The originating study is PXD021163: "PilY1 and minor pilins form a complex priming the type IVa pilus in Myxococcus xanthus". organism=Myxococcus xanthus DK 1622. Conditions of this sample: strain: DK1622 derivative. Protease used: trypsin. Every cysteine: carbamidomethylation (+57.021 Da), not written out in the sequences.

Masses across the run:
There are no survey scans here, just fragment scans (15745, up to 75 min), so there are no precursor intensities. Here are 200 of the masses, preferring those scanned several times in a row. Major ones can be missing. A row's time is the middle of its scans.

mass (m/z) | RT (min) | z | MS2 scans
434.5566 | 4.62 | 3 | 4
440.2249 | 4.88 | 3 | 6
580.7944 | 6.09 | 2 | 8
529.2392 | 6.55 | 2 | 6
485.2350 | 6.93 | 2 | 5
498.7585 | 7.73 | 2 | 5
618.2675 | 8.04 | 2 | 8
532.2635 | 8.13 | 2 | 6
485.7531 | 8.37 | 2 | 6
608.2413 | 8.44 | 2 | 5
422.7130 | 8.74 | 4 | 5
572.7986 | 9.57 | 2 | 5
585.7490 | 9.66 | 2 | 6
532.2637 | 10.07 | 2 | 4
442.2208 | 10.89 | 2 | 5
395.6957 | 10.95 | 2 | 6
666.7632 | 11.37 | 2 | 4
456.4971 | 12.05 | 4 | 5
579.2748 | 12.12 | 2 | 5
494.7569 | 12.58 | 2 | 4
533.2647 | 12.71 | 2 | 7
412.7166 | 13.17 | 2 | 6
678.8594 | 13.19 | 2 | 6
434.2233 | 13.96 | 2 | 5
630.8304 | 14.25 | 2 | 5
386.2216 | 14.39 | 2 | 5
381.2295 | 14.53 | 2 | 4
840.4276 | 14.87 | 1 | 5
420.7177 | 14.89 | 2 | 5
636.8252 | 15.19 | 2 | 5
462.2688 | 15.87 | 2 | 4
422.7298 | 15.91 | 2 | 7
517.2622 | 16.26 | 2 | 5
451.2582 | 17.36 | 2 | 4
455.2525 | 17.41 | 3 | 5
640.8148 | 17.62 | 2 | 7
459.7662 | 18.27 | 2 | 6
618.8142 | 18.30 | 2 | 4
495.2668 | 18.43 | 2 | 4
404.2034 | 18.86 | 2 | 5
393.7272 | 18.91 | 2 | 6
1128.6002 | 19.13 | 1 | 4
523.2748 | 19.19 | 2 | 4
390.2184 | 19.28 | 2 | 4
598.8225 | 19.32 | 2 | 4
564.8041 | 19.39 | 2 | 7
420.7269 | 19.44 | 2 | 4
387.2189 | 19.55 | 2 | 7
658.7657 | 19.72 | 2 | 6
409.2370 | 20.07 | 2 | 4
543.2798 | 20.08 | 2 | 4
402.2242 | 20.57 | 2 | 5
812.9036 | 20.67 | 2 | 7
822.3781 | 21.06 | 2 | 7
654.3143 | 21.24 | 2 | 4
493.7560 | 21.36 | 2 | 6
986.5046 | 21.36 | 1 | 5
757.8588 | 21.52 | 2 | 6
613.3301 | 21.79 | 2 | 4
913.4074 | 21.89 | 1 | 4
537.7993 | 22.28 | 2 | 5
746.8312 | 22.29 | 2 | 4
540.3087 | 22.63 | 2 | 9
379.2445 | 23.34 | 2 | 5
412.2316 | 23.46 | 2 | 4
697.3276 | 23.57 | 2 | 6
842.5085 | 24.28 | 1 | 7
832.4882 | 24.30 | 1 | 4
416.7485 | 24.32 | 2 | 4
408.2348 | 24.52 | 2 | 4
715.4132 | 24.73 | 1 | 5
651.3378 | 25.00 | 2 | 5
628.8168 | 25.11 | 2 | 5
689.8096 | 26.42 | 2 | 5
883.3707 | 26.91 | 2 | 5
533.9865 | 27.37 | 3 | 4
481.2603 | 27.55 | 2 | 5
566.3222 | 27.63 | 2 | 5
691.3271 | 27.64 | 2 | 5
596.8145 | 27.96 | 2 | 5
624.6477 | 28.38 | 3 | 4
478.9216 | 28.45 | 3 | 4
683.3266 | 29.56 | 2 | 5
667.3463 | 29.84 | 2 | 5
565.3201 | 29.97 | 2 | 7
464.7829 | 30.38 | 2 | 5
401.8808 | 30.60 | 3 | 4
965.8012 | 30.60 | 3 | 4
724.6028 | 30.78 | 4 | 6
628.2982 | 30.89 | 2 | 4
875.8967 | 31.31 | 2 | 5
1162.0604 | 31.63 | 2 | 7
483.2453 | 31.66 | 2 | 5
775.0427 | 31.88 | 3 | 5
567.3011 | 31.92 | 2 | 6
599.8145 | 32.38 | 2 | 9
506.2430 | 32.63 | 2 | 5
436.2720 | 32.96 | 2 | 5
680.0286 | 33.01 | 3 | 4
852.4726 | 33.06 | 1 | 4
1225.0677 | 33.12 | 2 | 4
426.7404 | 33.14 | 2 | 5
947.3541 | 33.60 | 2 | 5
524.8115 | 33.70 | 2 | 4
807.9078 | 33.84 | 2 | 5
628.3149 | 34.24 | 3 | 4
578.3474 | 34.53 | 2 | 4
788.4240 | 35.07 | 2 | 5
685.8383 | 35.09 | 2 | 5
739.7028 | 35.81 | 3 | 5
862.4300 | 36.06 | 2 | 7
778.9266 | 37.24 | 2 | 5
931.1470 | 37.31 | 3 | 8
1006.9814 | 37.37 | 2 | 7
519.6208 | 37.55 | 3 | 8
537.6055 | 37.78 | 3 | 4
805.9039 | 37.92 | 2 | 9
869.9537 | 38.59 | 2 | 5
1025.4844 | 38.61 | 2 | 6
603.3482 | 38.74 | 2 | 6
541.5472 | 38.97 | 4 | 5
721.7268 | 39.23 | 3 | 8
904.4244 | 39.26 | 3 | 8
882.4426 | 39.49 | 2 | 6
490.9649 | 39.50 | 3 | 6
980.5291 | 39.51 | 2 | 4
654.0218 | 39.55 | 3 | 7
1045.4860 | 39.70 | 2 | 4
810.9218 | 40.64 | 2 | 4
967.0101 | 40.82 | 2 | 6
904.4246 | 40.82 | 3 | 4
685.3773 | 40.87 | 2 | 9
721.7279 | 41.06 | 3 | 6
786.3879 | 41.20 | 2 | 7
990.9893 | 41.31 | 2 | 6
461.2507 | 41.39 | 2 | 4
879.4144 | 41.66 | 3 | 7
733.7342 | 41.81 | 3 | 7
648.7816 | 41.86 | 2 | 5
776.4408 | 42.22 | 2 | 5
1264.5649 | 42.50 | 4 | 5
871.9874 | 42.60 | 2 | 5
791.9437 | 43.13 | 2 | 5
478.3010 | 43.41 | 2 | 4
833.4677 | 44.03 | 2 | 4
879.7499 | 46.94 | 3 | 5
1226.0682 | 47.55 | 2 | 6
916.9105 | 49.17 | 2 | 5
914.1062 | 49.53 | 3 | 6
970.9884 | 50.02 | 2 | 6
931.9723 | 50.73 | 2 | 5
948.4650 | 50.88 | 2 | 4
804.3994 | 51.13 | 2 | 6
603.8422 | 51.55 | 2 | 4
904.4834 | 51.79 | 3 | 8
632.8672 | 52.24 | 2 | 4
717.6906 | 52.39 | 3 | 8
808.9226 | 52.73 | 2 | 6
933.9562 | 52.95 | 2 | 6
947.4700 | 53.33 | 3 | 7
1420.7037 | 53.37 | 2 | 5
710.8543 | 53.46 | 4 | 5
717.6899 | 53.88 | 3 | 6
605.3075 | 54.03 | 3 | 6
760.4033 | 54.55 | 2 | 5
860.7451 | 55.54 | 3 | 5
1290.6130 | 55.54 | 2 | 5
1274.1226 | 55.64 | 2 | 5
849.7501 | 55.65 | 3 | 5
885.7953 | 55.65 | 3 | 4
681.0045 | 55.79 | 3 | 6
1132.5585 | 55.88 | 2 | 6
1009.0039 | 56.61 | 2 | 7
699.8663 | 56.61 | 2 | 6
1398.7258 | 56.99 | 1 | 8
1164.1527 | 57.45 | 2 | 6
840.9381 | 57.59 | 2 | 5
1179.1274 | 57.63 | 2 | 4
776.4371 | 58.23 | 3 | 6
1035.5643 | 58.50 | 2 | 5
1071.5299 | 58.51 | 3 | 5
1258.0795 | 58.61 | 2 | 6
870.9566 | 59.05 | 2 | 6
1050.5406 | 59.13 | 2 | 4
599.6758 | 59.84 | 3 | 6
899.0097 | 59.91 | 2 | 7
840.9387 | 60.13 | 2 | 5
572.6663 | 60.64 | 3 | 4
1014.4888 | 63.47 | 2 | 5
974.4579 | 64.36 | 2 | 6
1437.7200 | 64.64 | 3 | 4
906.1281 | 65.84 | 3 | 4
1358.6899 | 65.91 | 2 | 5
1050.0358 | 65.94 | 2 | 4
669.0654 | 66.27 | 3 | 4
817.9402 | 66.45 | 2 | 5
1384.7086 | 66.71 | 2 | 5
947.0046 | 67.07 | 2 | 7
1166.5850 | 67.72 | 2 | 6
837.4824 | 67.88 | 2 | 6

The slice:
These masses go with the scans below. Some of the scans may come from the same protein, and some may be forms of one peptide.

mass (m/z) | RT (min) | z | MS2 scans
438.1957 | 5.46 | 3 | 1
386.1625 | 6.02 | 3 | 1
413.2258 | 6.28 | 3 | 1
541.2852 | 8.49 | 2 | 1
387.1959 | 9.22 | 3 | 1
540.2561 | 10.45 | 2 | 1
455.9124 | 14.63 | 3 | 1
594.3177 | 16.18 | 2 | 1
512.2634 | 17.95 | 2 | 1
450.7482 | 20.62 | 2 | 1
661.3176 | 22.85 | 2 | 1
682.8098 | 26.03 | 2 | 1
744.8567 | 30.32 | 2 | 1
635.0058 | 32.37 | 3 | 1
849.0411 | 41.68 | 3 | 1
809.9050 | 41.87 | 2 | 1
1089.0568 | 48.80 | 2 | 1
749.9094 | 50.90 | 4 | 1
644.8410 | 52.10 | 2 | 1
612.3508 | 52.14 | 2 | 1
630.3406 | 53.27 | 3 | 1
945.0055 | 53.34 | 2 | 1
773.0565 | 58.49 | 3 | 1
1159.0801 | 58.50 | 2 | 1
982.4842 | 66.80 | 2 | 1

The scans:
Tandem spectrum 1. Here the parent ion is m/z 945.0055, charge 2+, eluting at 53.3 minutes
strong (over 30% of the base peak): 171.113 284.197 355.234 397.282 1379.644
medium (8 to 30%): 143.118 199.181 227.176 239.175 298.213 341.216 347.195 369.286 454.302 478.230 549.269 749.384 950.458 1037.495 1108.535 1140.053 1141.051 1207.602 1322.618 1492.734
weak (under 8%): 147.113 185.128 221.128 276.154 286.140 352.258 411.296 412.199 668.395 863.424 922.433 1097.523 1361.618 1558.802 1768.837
Possible identities: {"VALILGDVASSNSLAMAEK": "very strong, 99%"}
Protein: Branched chain amino acid ABC transporter, periplasmic amino acid-binding protein (MXAN_6665, Q1CXU1)
Peak labels:
y1 147.113
y2 276.154
y3 347.195
y4 478.230
y5 549.269
y7 749.384
y8 863.424
y9 950.458
y10 1037.495
y11 1108.535
y12 1207.602
y13 1322.618
y14 1379.644
y15 1492.734
b2 171.113
b3 284.197
b4 397.282
y14-H2O 1361.618
a2 143.118
a4 369.286
int AL 185.128
int LI-CO 199.181
int LI 227.176
int LGD 286.140
int ALI 298.213
int ALIL 411.296

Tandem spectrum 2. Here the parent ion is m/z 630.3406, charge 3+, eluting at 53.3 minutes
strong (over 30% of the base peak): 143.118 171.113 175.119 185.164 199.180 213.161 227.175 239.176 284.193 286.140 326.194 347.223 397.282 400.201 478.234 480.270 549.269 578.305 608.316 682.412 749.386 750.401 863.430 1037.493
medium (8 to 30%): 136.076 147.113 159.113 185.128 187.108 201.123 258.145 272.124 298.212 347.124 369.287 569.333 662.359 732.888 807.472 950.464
The same neutral mass as scan 1, in a different charge state and at about the same time. Shared peaks include that scan's b4, y1, y4, y5, y7, y8, y9 and y10.
Possible identities: {"VALILGDVASSNSLAMAEK": "very strong, 99%"}
Protein: Branched chain amino acid ABC transporter, periplasmic amino acid-binding protein (MXAN_6665, Q1CXU1)
Peak labels:
y1 147.113
y4 478.234
y5 549.269
y6 662.359
y7 749.386
y8 863.430
y9 950.464
y10 1037.493
b2 171.113
b3 284.193
b4 397.282
b7 682.412
y2-H2O 258.145
a2 143.118
a4 369.287
int AL 185.128
int LI-CO 199.180
int SL 201.123
int LI 227.175
int GDV 272.124
int LGD 286.140
int ALI 298.212

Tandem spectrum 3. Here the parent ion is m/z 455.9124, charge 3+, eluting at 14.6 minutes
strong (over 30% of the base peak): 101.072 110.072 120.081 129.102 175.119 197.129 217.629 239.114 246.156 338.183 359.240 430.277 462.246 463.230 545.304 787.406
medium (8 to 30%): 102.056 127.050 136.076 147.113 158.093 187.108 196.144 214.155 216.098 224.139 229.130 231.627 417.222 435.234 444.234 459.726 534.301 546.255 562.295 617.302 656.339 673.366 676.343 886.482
Possible identities: {"QLTHVNQDALAR": "very strong, 99%"}
Protein: Peptidase, S9C (Acylaminoacyl-peptidase) subfamily (MXAN_6601, Q1CY03)
Peak labels:
y1 175.119
y2 246.156
y3 359.240
y4 430.277
y5 545.304
y6 673.366
y7 787.406
y8 886.482
y1-NH3 158.093
y2-NH3 229.130
y6-NH3 656.339
b2-H2O 224.139
b4-H2O 462.246
b4-NH3 463.230
b4-H2O^2 231.627
b5-NH3 562.295
b6-NH3 676.343
b6-H2O^2 338.183
b8-H2O^2 459.726
a1 101.072
a2 214.155
int TH 239.114
imm(H) 110.072

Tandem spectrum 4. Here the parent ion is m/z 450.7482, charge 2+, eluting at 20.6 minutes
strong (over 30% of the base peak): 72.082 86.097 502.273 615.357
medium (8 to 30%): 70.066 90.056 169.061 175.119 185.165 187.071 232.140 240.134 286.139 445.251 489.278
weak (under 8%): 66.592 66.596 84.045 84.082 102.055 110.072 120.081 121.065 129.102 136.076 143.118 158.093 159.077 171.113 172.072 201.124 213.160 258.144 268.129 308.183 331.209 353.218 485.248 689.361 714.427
Possible identities: {"EGVLGNVGR": "very strong, 99%"}
Protein: Transcriptional regulator MrpC (mrpC, Q1D244)
Peak labels:
y1 175.119
y2 232.140
y3 331.209
y4 445.251
y5 502.273
y6 615.357
y6^2 308.183
y7 714.427
b2 187.071
b3 286.139
y1-NH3 158.093
y5-NH3 485.248
b2-H2O 169.061
b3-H2O 268.129
a1 102.055
a2 159.077
a3 258.144
int LG-CO 143.118
int LG 171.113
int GN 172.072
int VL-CO 185.165
int VL 213.160
imm(V) 72.082
imm(E-H2O) 84.045
imm(L/I) 86.097

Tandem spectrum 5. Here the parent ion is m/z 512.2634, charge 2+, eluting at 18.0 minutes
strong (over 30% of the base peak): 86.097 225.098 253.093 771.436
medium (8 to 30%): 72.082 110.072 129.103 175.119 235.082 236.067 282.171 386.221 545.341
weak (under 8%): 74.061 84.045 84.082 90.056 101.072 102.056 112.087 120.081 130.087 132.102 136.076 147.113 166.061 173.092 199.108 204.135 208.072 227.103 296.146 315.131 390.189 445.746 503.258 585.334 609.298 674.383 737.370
Possible identities: {"DHPESLLGR": "very strong, 99%"}
Protein: Tetratricopeptide repeat protein (MXAN_5319, Q1D1K3)
Peak labels:
y1 175.119
y5 545.341
y6 674.383
y7 771.436
y7^2 386.221
b2 253.093
y8-H2O^2 445.746
b2-H2O 235.082
a2 225.098
prec-H2O^2 503.258
int PE-CO 199.108
int PE 227.103
imm(E-H2O) 84.045
imm(L/I) 86.097
imm(E) 102.056
imm(H) 110.072
imm(R-NH3) 112.087

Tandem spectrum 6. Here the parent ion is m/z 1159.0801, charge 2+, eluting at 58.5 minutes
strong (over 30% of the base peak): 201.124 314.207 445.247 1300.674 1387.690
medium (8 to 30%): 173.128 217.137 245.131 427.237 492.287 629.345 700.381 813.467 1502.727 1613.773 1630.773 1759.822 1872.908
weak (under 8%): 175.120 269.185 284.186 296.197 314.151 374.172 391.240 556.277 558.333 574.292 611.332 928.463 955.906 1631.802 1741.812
Possible identities: {"SLLMLEQDSPNFELAHTMLK": "very strong, 99%"}
Protein: Tetratricopeptide repeat protein (MXAN_5319, Q1D1K3)
Peak labels:
y3 391.240
y4 492.287
y5 629.345
y6 700.381
y7 813.467
y11 1300.674
y12 1387.690
y13 1502.727
y14 1630.773
y15 1759.822
y16 1872.908
b2 201.124
b3 314.207
b4 445.247
b5 558.333
y5-H2O 611.332
y14-NH3 1613.773
y15-H2O 1741.812
y16-NH3^2 928.463
b3-H2O 296.197
b4-H2O 427.237
a2 173.128
int LM-CO 217.137
int LM 245.131
int MLE 374.172

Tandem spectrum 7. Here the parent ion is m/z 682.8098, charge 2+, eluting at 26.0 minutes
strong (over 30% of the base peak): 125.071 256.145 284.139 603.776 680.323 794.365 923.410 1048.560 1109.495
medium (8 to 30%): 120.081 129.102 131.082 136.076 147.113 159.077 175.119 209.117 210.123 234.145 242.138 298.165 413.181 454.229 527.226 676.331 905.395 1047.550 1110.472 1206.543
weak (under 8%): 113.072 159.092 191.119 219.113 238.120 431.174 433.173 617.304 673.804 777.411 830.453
Possible identities: {"GTPWENPEGYSK": "very strong, 99%"}
Protein: Peptidase, S9C (Acylaminoacyl-peptidase) subfamily (MXAN_6601, Q1CY03)
Peak labels:
y1 147.113
y2 234.145
y4 454.229
y6 680.323
y7 794.365
y8 923.410
y9 1109.495
y10 1206.543
y10^2 603.776
b2 159.077
y1-H2O 129.102
y8-H2O 905.395
b3-H2O 238.120
a2 131.082
prec-H2O^2 673.804
int PW-CO 256.145
int PW 284.139
int PWE 413.181
int PWEN 527.226
imm(Y) 136.076
imm(W) 159.092

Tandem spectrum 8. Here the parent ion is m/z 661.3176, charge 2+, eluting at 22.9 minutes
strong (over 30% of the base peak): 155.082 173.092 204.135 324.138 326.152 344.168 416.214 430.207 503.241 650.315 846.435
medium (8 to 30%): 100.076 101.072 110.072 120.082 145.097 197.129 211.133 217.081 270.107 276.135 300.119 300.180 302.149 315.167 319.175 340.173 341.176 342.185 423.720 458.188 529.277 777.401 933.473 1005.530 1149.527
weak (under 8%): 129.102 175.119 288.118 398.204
Possible identities: {"ATDTSPVFSPDGK": "very strong, 99%"}
Protein: Peptidase, S9C (Acylaminoacyl-peptidase) subfamily (MXAN_6601, Q1CY03)
Peak labels:
y2 204.135
y4 416.214
y5 503.241
y6 650.315
y8 846.435
y8^2 423.720
y9 933.473
y11 1149.527
b2 173.092
b3 288.118
y1-H2O 129.102
y4-H2O 398.204
b2-H2O 155.082
b3-H2O 270.107
b5-H2O 458.188
a2 145.097
int PV 197.129
int TD 217.081
int SPD 300.119
imm(F) 120.082

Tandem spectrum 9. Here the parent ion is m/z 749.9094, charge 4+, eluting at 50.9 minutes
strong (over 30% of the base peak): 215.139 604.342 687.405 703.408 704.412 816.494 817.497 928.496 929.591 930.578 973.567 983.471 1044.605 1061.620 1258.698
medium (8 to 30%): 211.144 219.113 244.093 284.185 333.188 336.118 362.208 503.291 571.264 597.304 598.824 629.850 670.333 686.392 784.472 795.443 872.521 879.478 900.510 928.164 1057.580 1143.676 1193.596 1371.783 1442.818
Possible identities: {"TLFASAGHVGQQPIFALDVATGKPTQLTK": "strong, 90%"}
Protein: Peptidase, S9C (Acylaminoacyl-peptidase) subfamily (MXAN_6601, Q1CY03)
Peak labels:
y6 687.405
y8 872.521
y9 973.567
y10 1044.605
y11 1143.676
y12 1258.698
y12^2 629.850
y13 1371.783
y13^2 686.392
y14 1442.818
y15^2 795.443
y17^2 900.510
y27^3 928.164
b2 215.139
b3 362.208
b26^3 879.478
y27^3 M+1 928.496
Another precursor seems to contribute: YGDTMLLVTAVSAR (2+), giving y3 333.188, b3 336.118, y5 503.291, y6 604.342, y7 703.408, y8 816.494

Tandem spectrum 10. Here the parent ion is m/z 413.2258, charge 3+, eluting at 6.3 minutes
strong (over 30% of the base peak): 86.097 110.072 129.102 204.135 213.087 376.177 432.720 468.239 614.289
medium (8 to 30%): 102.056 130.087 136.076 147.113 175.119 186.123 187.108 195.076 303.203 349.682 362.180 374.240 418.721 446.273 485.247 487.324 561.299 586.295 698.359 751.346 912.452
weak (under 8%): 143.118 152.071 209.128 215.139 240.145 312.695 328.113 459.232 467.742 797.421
Possible identities: {"RQAEEHLAVGK": "very strong, 99%"}
Protein: Tetratricopeptide repeat protein (MXAN_5319, Q1D1K3)
Peak labels:
y1 147.113
y2 204.135
y3 303.203
y4 374.240
y5 487.324
y6^2 312.695
b4 485.247
b5 614.289
b6 751.346
b6^2 376.177
b7^2 432.720
b8^2 468.239
y1-H2O 129.102
y1-NH3 130.087
y2-H2O 186.123
y2-NH3 187.108
b8-H2O^2 459.232
a5 586.295
imm(L/I) 86.097
imm(E) 102.056
imm(H) 110.072

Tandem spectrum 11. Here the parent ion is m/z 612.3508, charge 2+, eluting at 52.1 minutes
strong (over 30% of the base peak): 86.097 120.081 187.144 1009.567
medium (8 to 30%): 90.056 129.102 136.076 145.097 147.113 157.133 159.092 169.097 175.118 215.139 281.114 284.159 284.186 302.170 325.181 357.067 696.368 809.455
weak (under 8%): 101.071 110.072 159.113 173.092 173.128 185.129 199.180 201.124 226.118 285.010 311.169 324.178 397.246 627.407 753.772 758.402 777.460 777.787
Possible identities: {"TISLISFSTVR": "very strong, 99%"}
Protein: ornithine aminotransferase (rocD, Q1CVT9)
Peak labels:
y1 175.118
y6 696.368
y7 809.455
y9 1009.567
b2 215.139
b3 302.170
b3-H2O 284.159
b4-H2O 397.246
a2 187.144
int IS-CO 173.128
int IS 201.124
imm(L/I) 86.097
imm(F) 120.081

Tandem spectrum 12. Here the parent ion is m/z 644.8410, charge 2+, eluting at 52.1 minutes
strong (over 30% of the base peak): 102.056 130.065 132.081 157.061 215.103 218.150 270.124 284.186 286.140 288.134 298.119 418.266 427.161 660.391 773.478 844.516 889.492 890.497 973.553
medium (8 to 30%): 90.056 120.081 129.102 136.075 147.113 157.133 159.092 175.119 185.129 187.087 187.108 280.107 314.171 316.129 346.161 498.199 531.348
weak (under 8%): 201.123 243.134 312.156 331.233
Possible identities: {"EWEALELSLAK": "very strong, 99%"}
Protein: Transcriptional regulator MraZ (mraZ, Q1D0S0)
Peak labels:
y1 147.113
y2 218.150
y3 331.233
y4 418.266
y5 531.348
y6 660.391
y7 773.478
y8 844.516
y9 973.553
b2 316.129
y1-H2O 129.102
y2-NH3 201.123
b2-H2O 298.119
b3-H2O 427.161
b4-H2O 498.199
a1 102.056
a2 288.134
int AL-CO 157.133
int AL 185.129
int LE 243.134
int EAL 314.171
imm(W) 159.092

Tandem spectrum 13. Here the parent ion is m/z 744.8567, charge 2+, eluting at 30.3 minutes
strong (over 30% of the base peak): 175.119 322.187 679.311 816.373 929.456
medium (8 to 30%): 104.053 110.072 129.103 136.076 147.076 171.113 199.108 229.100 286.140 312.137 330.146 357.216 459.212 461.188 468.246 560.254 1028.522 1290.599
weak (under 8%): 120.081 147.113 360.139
Possible identities: {"TPMMVIHGGQDFR": "very strong, 99%"}
Protein: Peptidase, S9C (Acylaminoacyl-peptidase) subfamily (MXAN_6601, Q1CY03)
Peak labels:
y1 175.119
y2 322.187
y6 679.311
y7 816.373
y8 929.456
y9 1028.522
y11 1290.599
b2 199.108
b3 330.146
b4 461.188
b5 560.254
b3-H2O 312.137
a2 171.113
int PM 229.100
int PMM 360.139
imm(M) 104.053
imm(H) 110.072
imm(F) 120.081

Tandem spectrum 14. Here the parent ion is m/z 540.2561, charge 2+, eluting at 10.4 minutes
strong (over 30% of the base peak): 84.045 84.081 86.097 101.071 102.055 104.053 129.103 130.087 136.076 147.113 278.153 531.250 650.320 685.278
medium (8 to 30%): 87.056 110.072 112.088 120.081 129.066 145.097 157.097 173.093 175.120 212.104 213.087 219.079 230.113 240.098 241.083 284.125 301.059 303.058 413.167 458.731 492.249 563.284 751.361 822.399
Possible identities: {"QEATSADVMK": "very strong, 99%"}
Protein: Transcriptional regulator MraZ (mraZ, Q1D0S0)
Peak labels:
y1 147.113
y2 278.153
y4 492.249
y5 563.284
y6 650.320
y7 751.361
y8 822.399
y1-H2O 129.103
y1-NH3 130.087
b2-H2O 240.098
b2-NH3 241.083
b4-NH3 413.167
b7-H2O 685.278
a1 101.071
a2 230.113
prec-H2O^2 531.250
int AT-CO 145.097
int AT 173.093
imm(E-H2O) 84.045
imm(K-NH3) 84.081
imm(E) 102.055
imm(M) 104.053

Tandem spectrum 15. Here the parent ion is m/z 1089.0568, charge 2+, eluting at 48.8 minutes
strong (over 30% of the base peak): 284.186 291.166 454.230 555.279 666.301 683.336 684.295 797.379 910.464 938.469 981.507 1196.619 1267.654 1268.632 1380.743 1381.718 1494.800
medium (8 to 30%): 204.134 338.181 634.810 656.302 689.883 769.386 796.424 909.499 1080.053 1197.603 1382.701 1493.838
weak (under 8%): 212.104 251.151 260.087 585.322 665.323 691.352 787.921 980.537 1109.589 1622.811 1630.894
Possible identities: {"SGDLSSHLIASEALIQTYSGK": "very strong, 99%"}
Protein: Tetratricopeptide repeat protein (MXAN_5319, Q1D1K3)
Peak labels:
y2 204.134
y3 291.166
y4 454.230
y5 555.279
y6 683.336
y7 796.424
y8 909.499
y9 980.537
y10 1109.589
y11 1196.619
y12 1267.654
y13 1380.743
y14 1493.838
y15 1630.894
b3 260.087
b7 684.295
b8 797.379
b9 910.464
b10 981.507
b13 1268.632
b13^2 634.810
b14 1381.718
b14^2 691.352
b15 1494.800
y6-H2O 665.323
y6-NH3 666.301
a7 656.302
a8 769.386
prec-H2O^2 1080.053
int HL 251.151
int SHL 338.181

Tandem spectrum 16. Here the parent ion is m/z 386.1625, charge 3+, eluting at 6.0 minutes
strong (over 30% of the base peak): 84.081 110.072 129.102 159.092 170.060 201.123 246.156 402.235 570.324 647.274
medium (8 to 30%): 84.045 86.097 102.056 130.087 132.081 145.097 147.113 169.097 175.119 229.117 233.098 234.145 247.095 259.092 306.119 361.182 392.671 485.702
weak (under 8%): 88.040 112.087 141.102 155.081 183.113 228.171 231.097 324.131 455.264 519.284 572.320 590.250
Possible identities: {"WGEHGGGDDAR": "very strong, 99%"}
Protein: Tetratricopeptide repeat protein (MXAN_5319, Q1D1K3)
Peak labels:
y1 175.119
y2 246.156
y3 361.182
y6 590.250
y7 647.274
y8^2 392.671
y10^2 485.702
int GEH-H2O 306.119
int GEH 324.131
imm(E-H2O) 84.045
imm(D) 88.040
imm(E) 102.056
imm(H) 110.072
imm(R-NH3) 112.087
imm(W) 159.092

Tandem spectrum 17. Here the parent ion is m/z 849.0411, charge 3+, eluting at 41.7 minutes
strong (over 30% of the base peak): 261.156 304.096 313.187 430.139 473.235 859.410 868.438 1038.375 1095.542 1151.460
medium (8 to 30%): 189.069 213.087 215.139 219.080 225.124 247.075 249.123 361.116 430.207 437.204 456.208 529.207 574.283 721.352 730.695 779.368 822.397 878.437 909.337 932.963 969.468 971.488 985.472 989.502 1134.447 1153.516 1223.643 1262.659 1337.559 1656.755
Possible identities: {"GMDADSPSKPFGGAEEFTFTPDNK": "strong, 90%"}
Protein: Peptidase, S9C (Acylaminoacyl-peptidase) subfamily (MXAN_6601, Q1CY03)
Peak labels:
y2 261.156
y4 473.235
y5 574.283
y6 721.352
y7 822.397
y8 969.468
y15 1656.755
b2 189.069
b3 304.096
y4-NH3 456.208
int PSK 313.187
int PFGGA 430.207

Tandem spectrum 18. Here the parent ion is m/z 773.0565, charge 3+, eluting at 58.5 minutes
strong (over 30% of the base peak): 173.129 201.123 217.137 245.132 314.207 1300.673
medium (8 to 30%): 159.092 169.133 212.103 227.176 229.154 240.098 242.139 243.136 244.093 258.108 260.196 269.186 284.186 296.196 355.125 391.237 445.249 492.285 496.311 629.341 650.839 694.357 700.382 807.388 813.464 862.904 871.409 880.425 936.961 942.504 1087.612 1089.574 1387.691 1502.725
The same neutral mass as scan 6, in a different charge state and at about the same time. Shared peaks include that scan's y3, y4, y5, y6, y7, y11, y12 and y13.
Possible identities: {"SLLMLEQDSPNFELAHTMLK": "very strong, 99%"}
Protein: Tetratricopeptide repeat protein (MXAN_5319, Q1D1K3)
Peak labels:
y2 260.196
y3 391.237
y4 492.285
y5 629.341
y6 700.382
y7 813.464
y8 942.504
y9 1089.574
y11 1300.673
y11^2 650.839
y12 1387.691
y12^2 694.357
y13 1502.725
y15^2 880.425
y16^2 936.961
b2 201.123
b3 314.207
b4 445.249
y14-NH3^2 807.388
y15-H2O^2 871.409
b3-H2O 296.196
a2 173.129
int PN 212.103
int LM-CO 217.137
int LL 227.176
int EQ-H2O 240.098
int QD 244.093
int LM 245.132
int EQ 258.108

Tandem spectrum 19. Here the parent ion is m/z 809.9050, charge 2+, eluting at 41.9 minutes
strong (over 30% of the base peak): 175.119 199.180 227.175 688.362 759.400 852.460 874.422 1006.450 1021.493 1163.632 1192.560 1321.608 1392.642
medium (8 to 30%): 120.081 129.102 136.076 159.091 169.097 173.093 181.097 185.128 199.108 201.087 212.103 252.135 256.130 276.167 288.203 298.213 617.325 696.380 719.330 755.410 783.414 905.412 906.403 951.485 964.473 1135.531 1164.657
Possible identities: {"LLAEGNFDAAAEEIR": "very strong, 99%"}
Protein: Tetratricopeptide repeat protein (MXAN_5319, Q1D1K3)
Peak labels:
y1 175.119
y2 288.203
y5 617.325
y6 688.362
y7 759.400
y8 874.422
y9 1021.493
y10 1135.531
y11 1192.560
y12 1321.608
y13 1392.642
b2 227.175
b3 298.213
a2 199.180
int AE-CO 173.093
int LA 185.128
int AE 201.087
imm(F) 120.081

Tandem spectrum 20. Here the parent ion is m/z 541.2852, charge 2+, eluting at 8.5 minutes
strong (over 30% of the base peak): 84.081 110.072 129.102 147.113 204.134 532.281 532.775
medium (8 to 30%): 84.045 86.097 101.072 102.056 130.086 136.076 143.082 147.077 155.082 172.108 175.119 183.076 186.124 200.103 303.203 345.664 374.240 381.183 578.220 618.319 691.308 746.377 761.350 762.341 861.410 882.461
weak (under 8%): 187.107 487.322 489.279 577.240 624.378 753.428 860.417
Relative to scan 10, the neutral mass is about 156.10 Da lighter. The peaks in common include that scan's y1, y2, y3, y4 and y5.
Possible identities: {"QAEEHLAVGK": "very strong, 99%"}
Protein: Tetratricopeptide repeat protein (MXAN_5319, Q1D1K3)
Peak labels:
y1 147.113
y2 204.134
y3 303.203
y4 374.240
y5 487.322
y6 624.378
y7 753.428
y8 882.461
b2 200.103
y1-H2O 129.102
y1-NH3 130.086
y2-H2O 186.124
y2-NH3 187.107
b2-NH3 183.076
b5-H2O 577.240
b5-NH3 578.220
b6-NH3 691.308
b6-H2O^2 345.664
b7-H2O 761.350
b7-NH3 762.341
b7-H2O^2 381.183
b8-H2O 860.417
b8-NH3 861.410
a1 101.072
a2 172.108
prec-H2O^2 532.281
prec-NH3^2 532.775
imm(E-H2O) 84.045
imm(K-NH3) 84.081
imm(L/I) 86.097
imm(E) 102.056
imm(H) 110.072

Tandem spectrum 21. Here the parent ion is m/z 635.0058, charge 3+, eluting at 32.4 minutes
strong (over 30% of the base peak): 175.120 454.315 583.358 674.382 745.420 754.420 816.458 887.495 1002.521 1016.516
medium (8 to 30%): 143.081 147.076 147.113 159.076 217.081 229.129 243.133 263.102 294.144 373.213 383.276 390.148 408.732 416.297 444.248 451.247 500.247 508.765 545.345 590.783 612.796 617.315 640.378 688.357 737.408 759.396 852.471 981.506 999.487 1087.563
Possible identities: {"RLLAEGNFDAAAEEIRK": "very strong, 99%"}
Protein: Tetratricopeptide repeat protein (MXAN_5319, Q1D1K3)
Peak labels:
y1 147.113
y3 416.297
y4 545.345
y5 674.382
y6 745.420
y6^2 373.213
y7 816.458
y7^2 408.732
y8 887.495
y8^2 444.248
y9 1002.521
b3 383.276
b4 454.315
b5 583.358
b6 640.378
b7 754.420
b8^2 451.247
b9 1016.516
b9^2 508.765
b10 1087.563
b9-NH3 999.487
b9-NH3^2 500.247
int AA 143.081
int EI 243.133
int FD 263.102

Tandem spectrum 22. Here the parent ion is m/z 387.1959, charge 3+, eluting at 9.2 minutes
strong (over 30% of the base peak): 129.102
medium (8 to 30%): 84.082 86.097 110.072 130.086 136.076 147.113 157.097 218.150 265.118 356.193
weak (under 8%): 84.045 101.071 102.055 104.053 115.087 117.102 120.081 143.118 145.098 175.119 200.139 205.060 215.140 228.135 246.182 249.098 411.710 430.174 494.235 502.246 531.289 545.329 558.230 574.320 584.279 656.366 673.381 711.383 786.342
Possible identities: {"GVYEHQIDAK": "very strong, 99%"}
Protein: Transcriptional regulator MraZ (mraZ, Q1D0S0)
Peak labels:
y1 147.113
y2 218.150
y5 574.320
y6 711.383
y6^2 356.193
y8^2 502.246
b2 157.097
y1-NH3 130.086
y2-H2O 200.139
y7-H2O^2 411.710
a2 129.102
int YEH 430.174
int HQID 494.235
int YEHQ 558.230
imm(E-H2O) 84.045
imm(K-NH3) 84.082
imm(L/I) 86.097
imm(Q) 101.071
imm(E) 102.055
imm(H) 110.072
imm(Y) 136.076

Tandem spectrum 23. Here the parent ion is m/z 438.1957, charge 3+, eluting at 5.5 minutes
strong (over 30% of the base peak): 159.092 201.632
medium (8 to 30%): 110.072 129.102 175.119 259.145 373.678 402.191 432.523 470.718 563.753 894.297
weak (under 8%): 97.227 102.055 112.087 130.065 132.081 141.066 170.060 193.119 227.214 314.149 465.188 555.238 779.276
Against scan 16, the neutral mass is about 156.10 Da heavier. Shared peaks include scan 16's y1. Moved by the same mass, divided by the ion's charge: that scan's y8^2 to 470.718 (y9^2 here), y10^2 to 563.753 (y11^2 here).
Possible identities: {"WGEHGGGDDARR": "very strong, 99%"}
Protein: Tetratricopeptide repeat protein (MXAN_5319, Q1D1K3)
Peak labels:
y1 175.119
y3^2 201.632
y4^2 259.145
y7^2 373.678
y8^2 402.191
y9^2 470.718
y9^3 314.149
y11^2 563.753
y3-NH3^2 193.119
y11-NH3^2 555.238
prec-NH3^3 432.523
imm(E) 102.055
imm(H) 110.072
imm(R-NH3) 112.087
imm(W) 159.092

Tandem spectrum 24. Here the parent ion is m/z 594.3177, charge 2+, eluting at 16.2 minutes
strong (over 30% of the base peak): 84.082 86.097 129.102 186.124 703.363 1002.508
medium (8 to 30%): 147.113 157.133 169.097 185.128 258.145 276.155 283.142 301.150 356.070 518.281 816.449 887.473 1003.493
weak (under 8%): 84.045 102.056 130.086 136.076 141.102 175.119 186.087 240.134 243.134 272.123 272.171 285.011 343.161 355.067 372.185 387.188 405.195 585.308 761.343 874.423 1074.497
Possible identities: {"GKDALGQLEEK": "very strong, 99%"}
Protein: Tetratricopeptide repeat protein (MXAN_5319, Q1D1K3)
Peak labels:
y1 147.113
y2 276.155
y3 405.195
y4 518.281
y6 703.363
y7 816.449
y8 887.473
y9 1002.508
b2 186.124
b3 301.150
b4 372.185
y1-H2O 129.102
y1-NH3 130.086
y2-H2O 258.145
y3-H2O 387.188
b2-NH3 169.097
b3-H2O 283.142
prec-H2O^2 585.308
int AL-CO 157.133
int AL 185.128
int GQ 186.087
int LE 243.134
imm(E-H2O) 84.045
imm(K-NH3) 84.082
imm(L/I) 86.097
imm(E) 102.056

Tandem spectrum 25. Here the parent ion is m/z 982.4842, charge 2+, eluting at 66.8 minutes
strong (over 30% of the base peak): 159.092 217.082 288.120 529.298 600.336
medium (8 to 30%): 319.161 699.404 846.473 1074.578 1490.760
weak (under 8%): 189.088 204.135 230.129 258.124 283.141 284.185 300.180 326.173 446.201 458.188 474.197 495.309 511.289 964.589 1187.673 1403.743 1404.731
Possible identities: {"SEAWSTDLDLFVAPIDGK": "very strong, 99%"}
Protein: Peptidase, S9C (Acylaminoacyl-peptidase) subfamily (MXAN_6601, Q1CY03)
Peak labels:
y2 204.135
y3 319.161
y5 529.298
y6 600.336
y7 699.404
y8 846.473
y10 1074.578
y11 1187.673
y13 1403.743
b2 217.082
b3 288.120
b4 474.197
y5-H2O 511.289
a2 189.088
a4 446.201
int AW-CO 230.129
int AW 258.124
int PID 326.173
imm(W) 159.092

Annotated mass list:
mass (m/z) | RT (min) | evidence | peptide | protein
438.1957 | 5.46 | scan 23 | WGEHGGGDDARR | Tetratricopeptide repeat protein (Q1D1K3)
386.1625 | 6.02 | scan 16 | WGEHGGGDDAR | Tetratricopeptide repeat protein (Q1D1K3)
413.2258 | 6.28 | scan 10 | RQAEEHLAVGK | Tetratricopeptide repeat protein (Q1D1K3)
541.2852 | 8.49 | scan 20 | QAEEHLAVGK | Tetratricopeptide repeat protein (Q1D1K3)
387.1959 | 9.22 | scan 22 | GVYEHQIDAK | mraZ
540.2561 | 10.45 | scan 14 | QEATSADVMK | mraZ
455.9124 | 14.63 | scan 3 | QLTHVNQDALAR | Peptidase, S9C (Acylaminoacyl-peptidase) subfamily (Q1CY03)
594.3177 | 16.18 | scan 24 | GKDALGQLEEK | Tetratricopeptide repeat protein (Q1D1K3)
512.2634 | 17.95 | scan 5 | DHPESLLGR | Tetratricopeptide repeat protein (Q1D1K3)
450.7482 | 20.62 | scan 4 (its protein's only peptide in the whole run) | EGVLGNVGR | mrpC (rests on one peptide)
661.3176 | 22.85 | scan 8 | ATDTSPVFSPDGK | Peptidase, S9C (Acylaminoacyl-peptidase) subfamily (Q1CY03)
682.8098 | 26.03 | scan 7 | GTPWENPEGYSK | Peptidase, S9C (Acylaminoacyl-peptidase) subfamily (Q1CY03)
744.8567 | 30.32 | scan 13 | TPMMVIHGGQDFR | Peptidase, S9C (Acylaminoacyl-peptidase) subfamily (Q1CY03)
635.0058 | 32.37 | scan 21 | RLLAEGNFDAAAEEIRK | Tetratricopeptide repeat protein (Q1D1K3)
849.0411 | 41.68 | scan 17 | GMDADSPSKPFGGAEEFTFTPDNK | Peptidase, S9C (Acylaminoacyl-peptidase) subfamily (Q1CY03)
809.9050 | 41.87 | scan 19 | LLAEGNFDAAAEEIR | Tetratricopeptide repeat protein (Q1D1K3)
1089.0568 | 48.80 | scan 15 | SGDLSSHLIASEALIQTYSGK | Tetratricopeptide repeat protein (Q1D1K3)
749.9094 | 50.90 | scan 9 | TLFASAGHVGQQPIFALDVATGKPTQLTK | Peptidase, S9C (Acylaminoacyl-peptidase) subfamily (Q1CY03)
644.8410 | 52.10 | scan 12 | EWEALELSLAK | mraZ
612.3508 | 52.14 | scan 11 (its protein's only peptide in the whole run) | TISLISFSTVR | rocD (rests on one peptide)
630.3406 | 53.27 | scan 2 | VALILGDVASSNSLAMAEK | Branched chain amino acid ABC transporter, periplasmic amino acid-binding protein (Q1CXU1)
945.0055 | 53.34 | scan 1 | VALILGDVASSNSLAMAEK | Branched chain amino acid ABC transporter, periplasmic amino acid-binding protein (Q1CXU1)
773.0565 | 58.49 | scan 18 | SLLMLEQDSPNFELAHTMLK | Tetratricopeptide repeat protein (Q1D1K3)
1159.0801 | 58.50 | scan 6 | SLLMLEQDSPNFELAHTMLK | Tetratricopeptide repeat protein (Q1D1K3)
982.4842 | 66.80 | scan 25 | SEAWSTDLDLFVAPIDGK | Peptidase, S9C (Acylaminoacyl-peptidase) subfamily (Q1CY03)

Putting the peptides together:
- Scans 3, 7, 8, 9, 13, 17 and 25: 7 peptides of Peptidase, S9C (Acylaminoacyl-peptidase) subfamily (MXAN_6601, Q1CY03). These scans cover residues 261-284, 296-313, 325-337, 388-416, 456-467, 640-651 and 663-675 of its 730 residues.
- Scans 5, 6, 10, 15, 16, 18, 19, 20, 21, 23 and 24: 10 peptides of Tetratricopeptide repeat protein (MXAN_5319, Q1D1K3). These scans cover residues 384-405, 407-438, 516-544 and 628-644 of its 841 residues.
- Scans 12, 14 and 22: 3 peptides of Transcriptional regulator MraZ (mraZ, Q1D0S0). These scans cover residues 4-13, 51-61 and 133-142 of its 150 residues.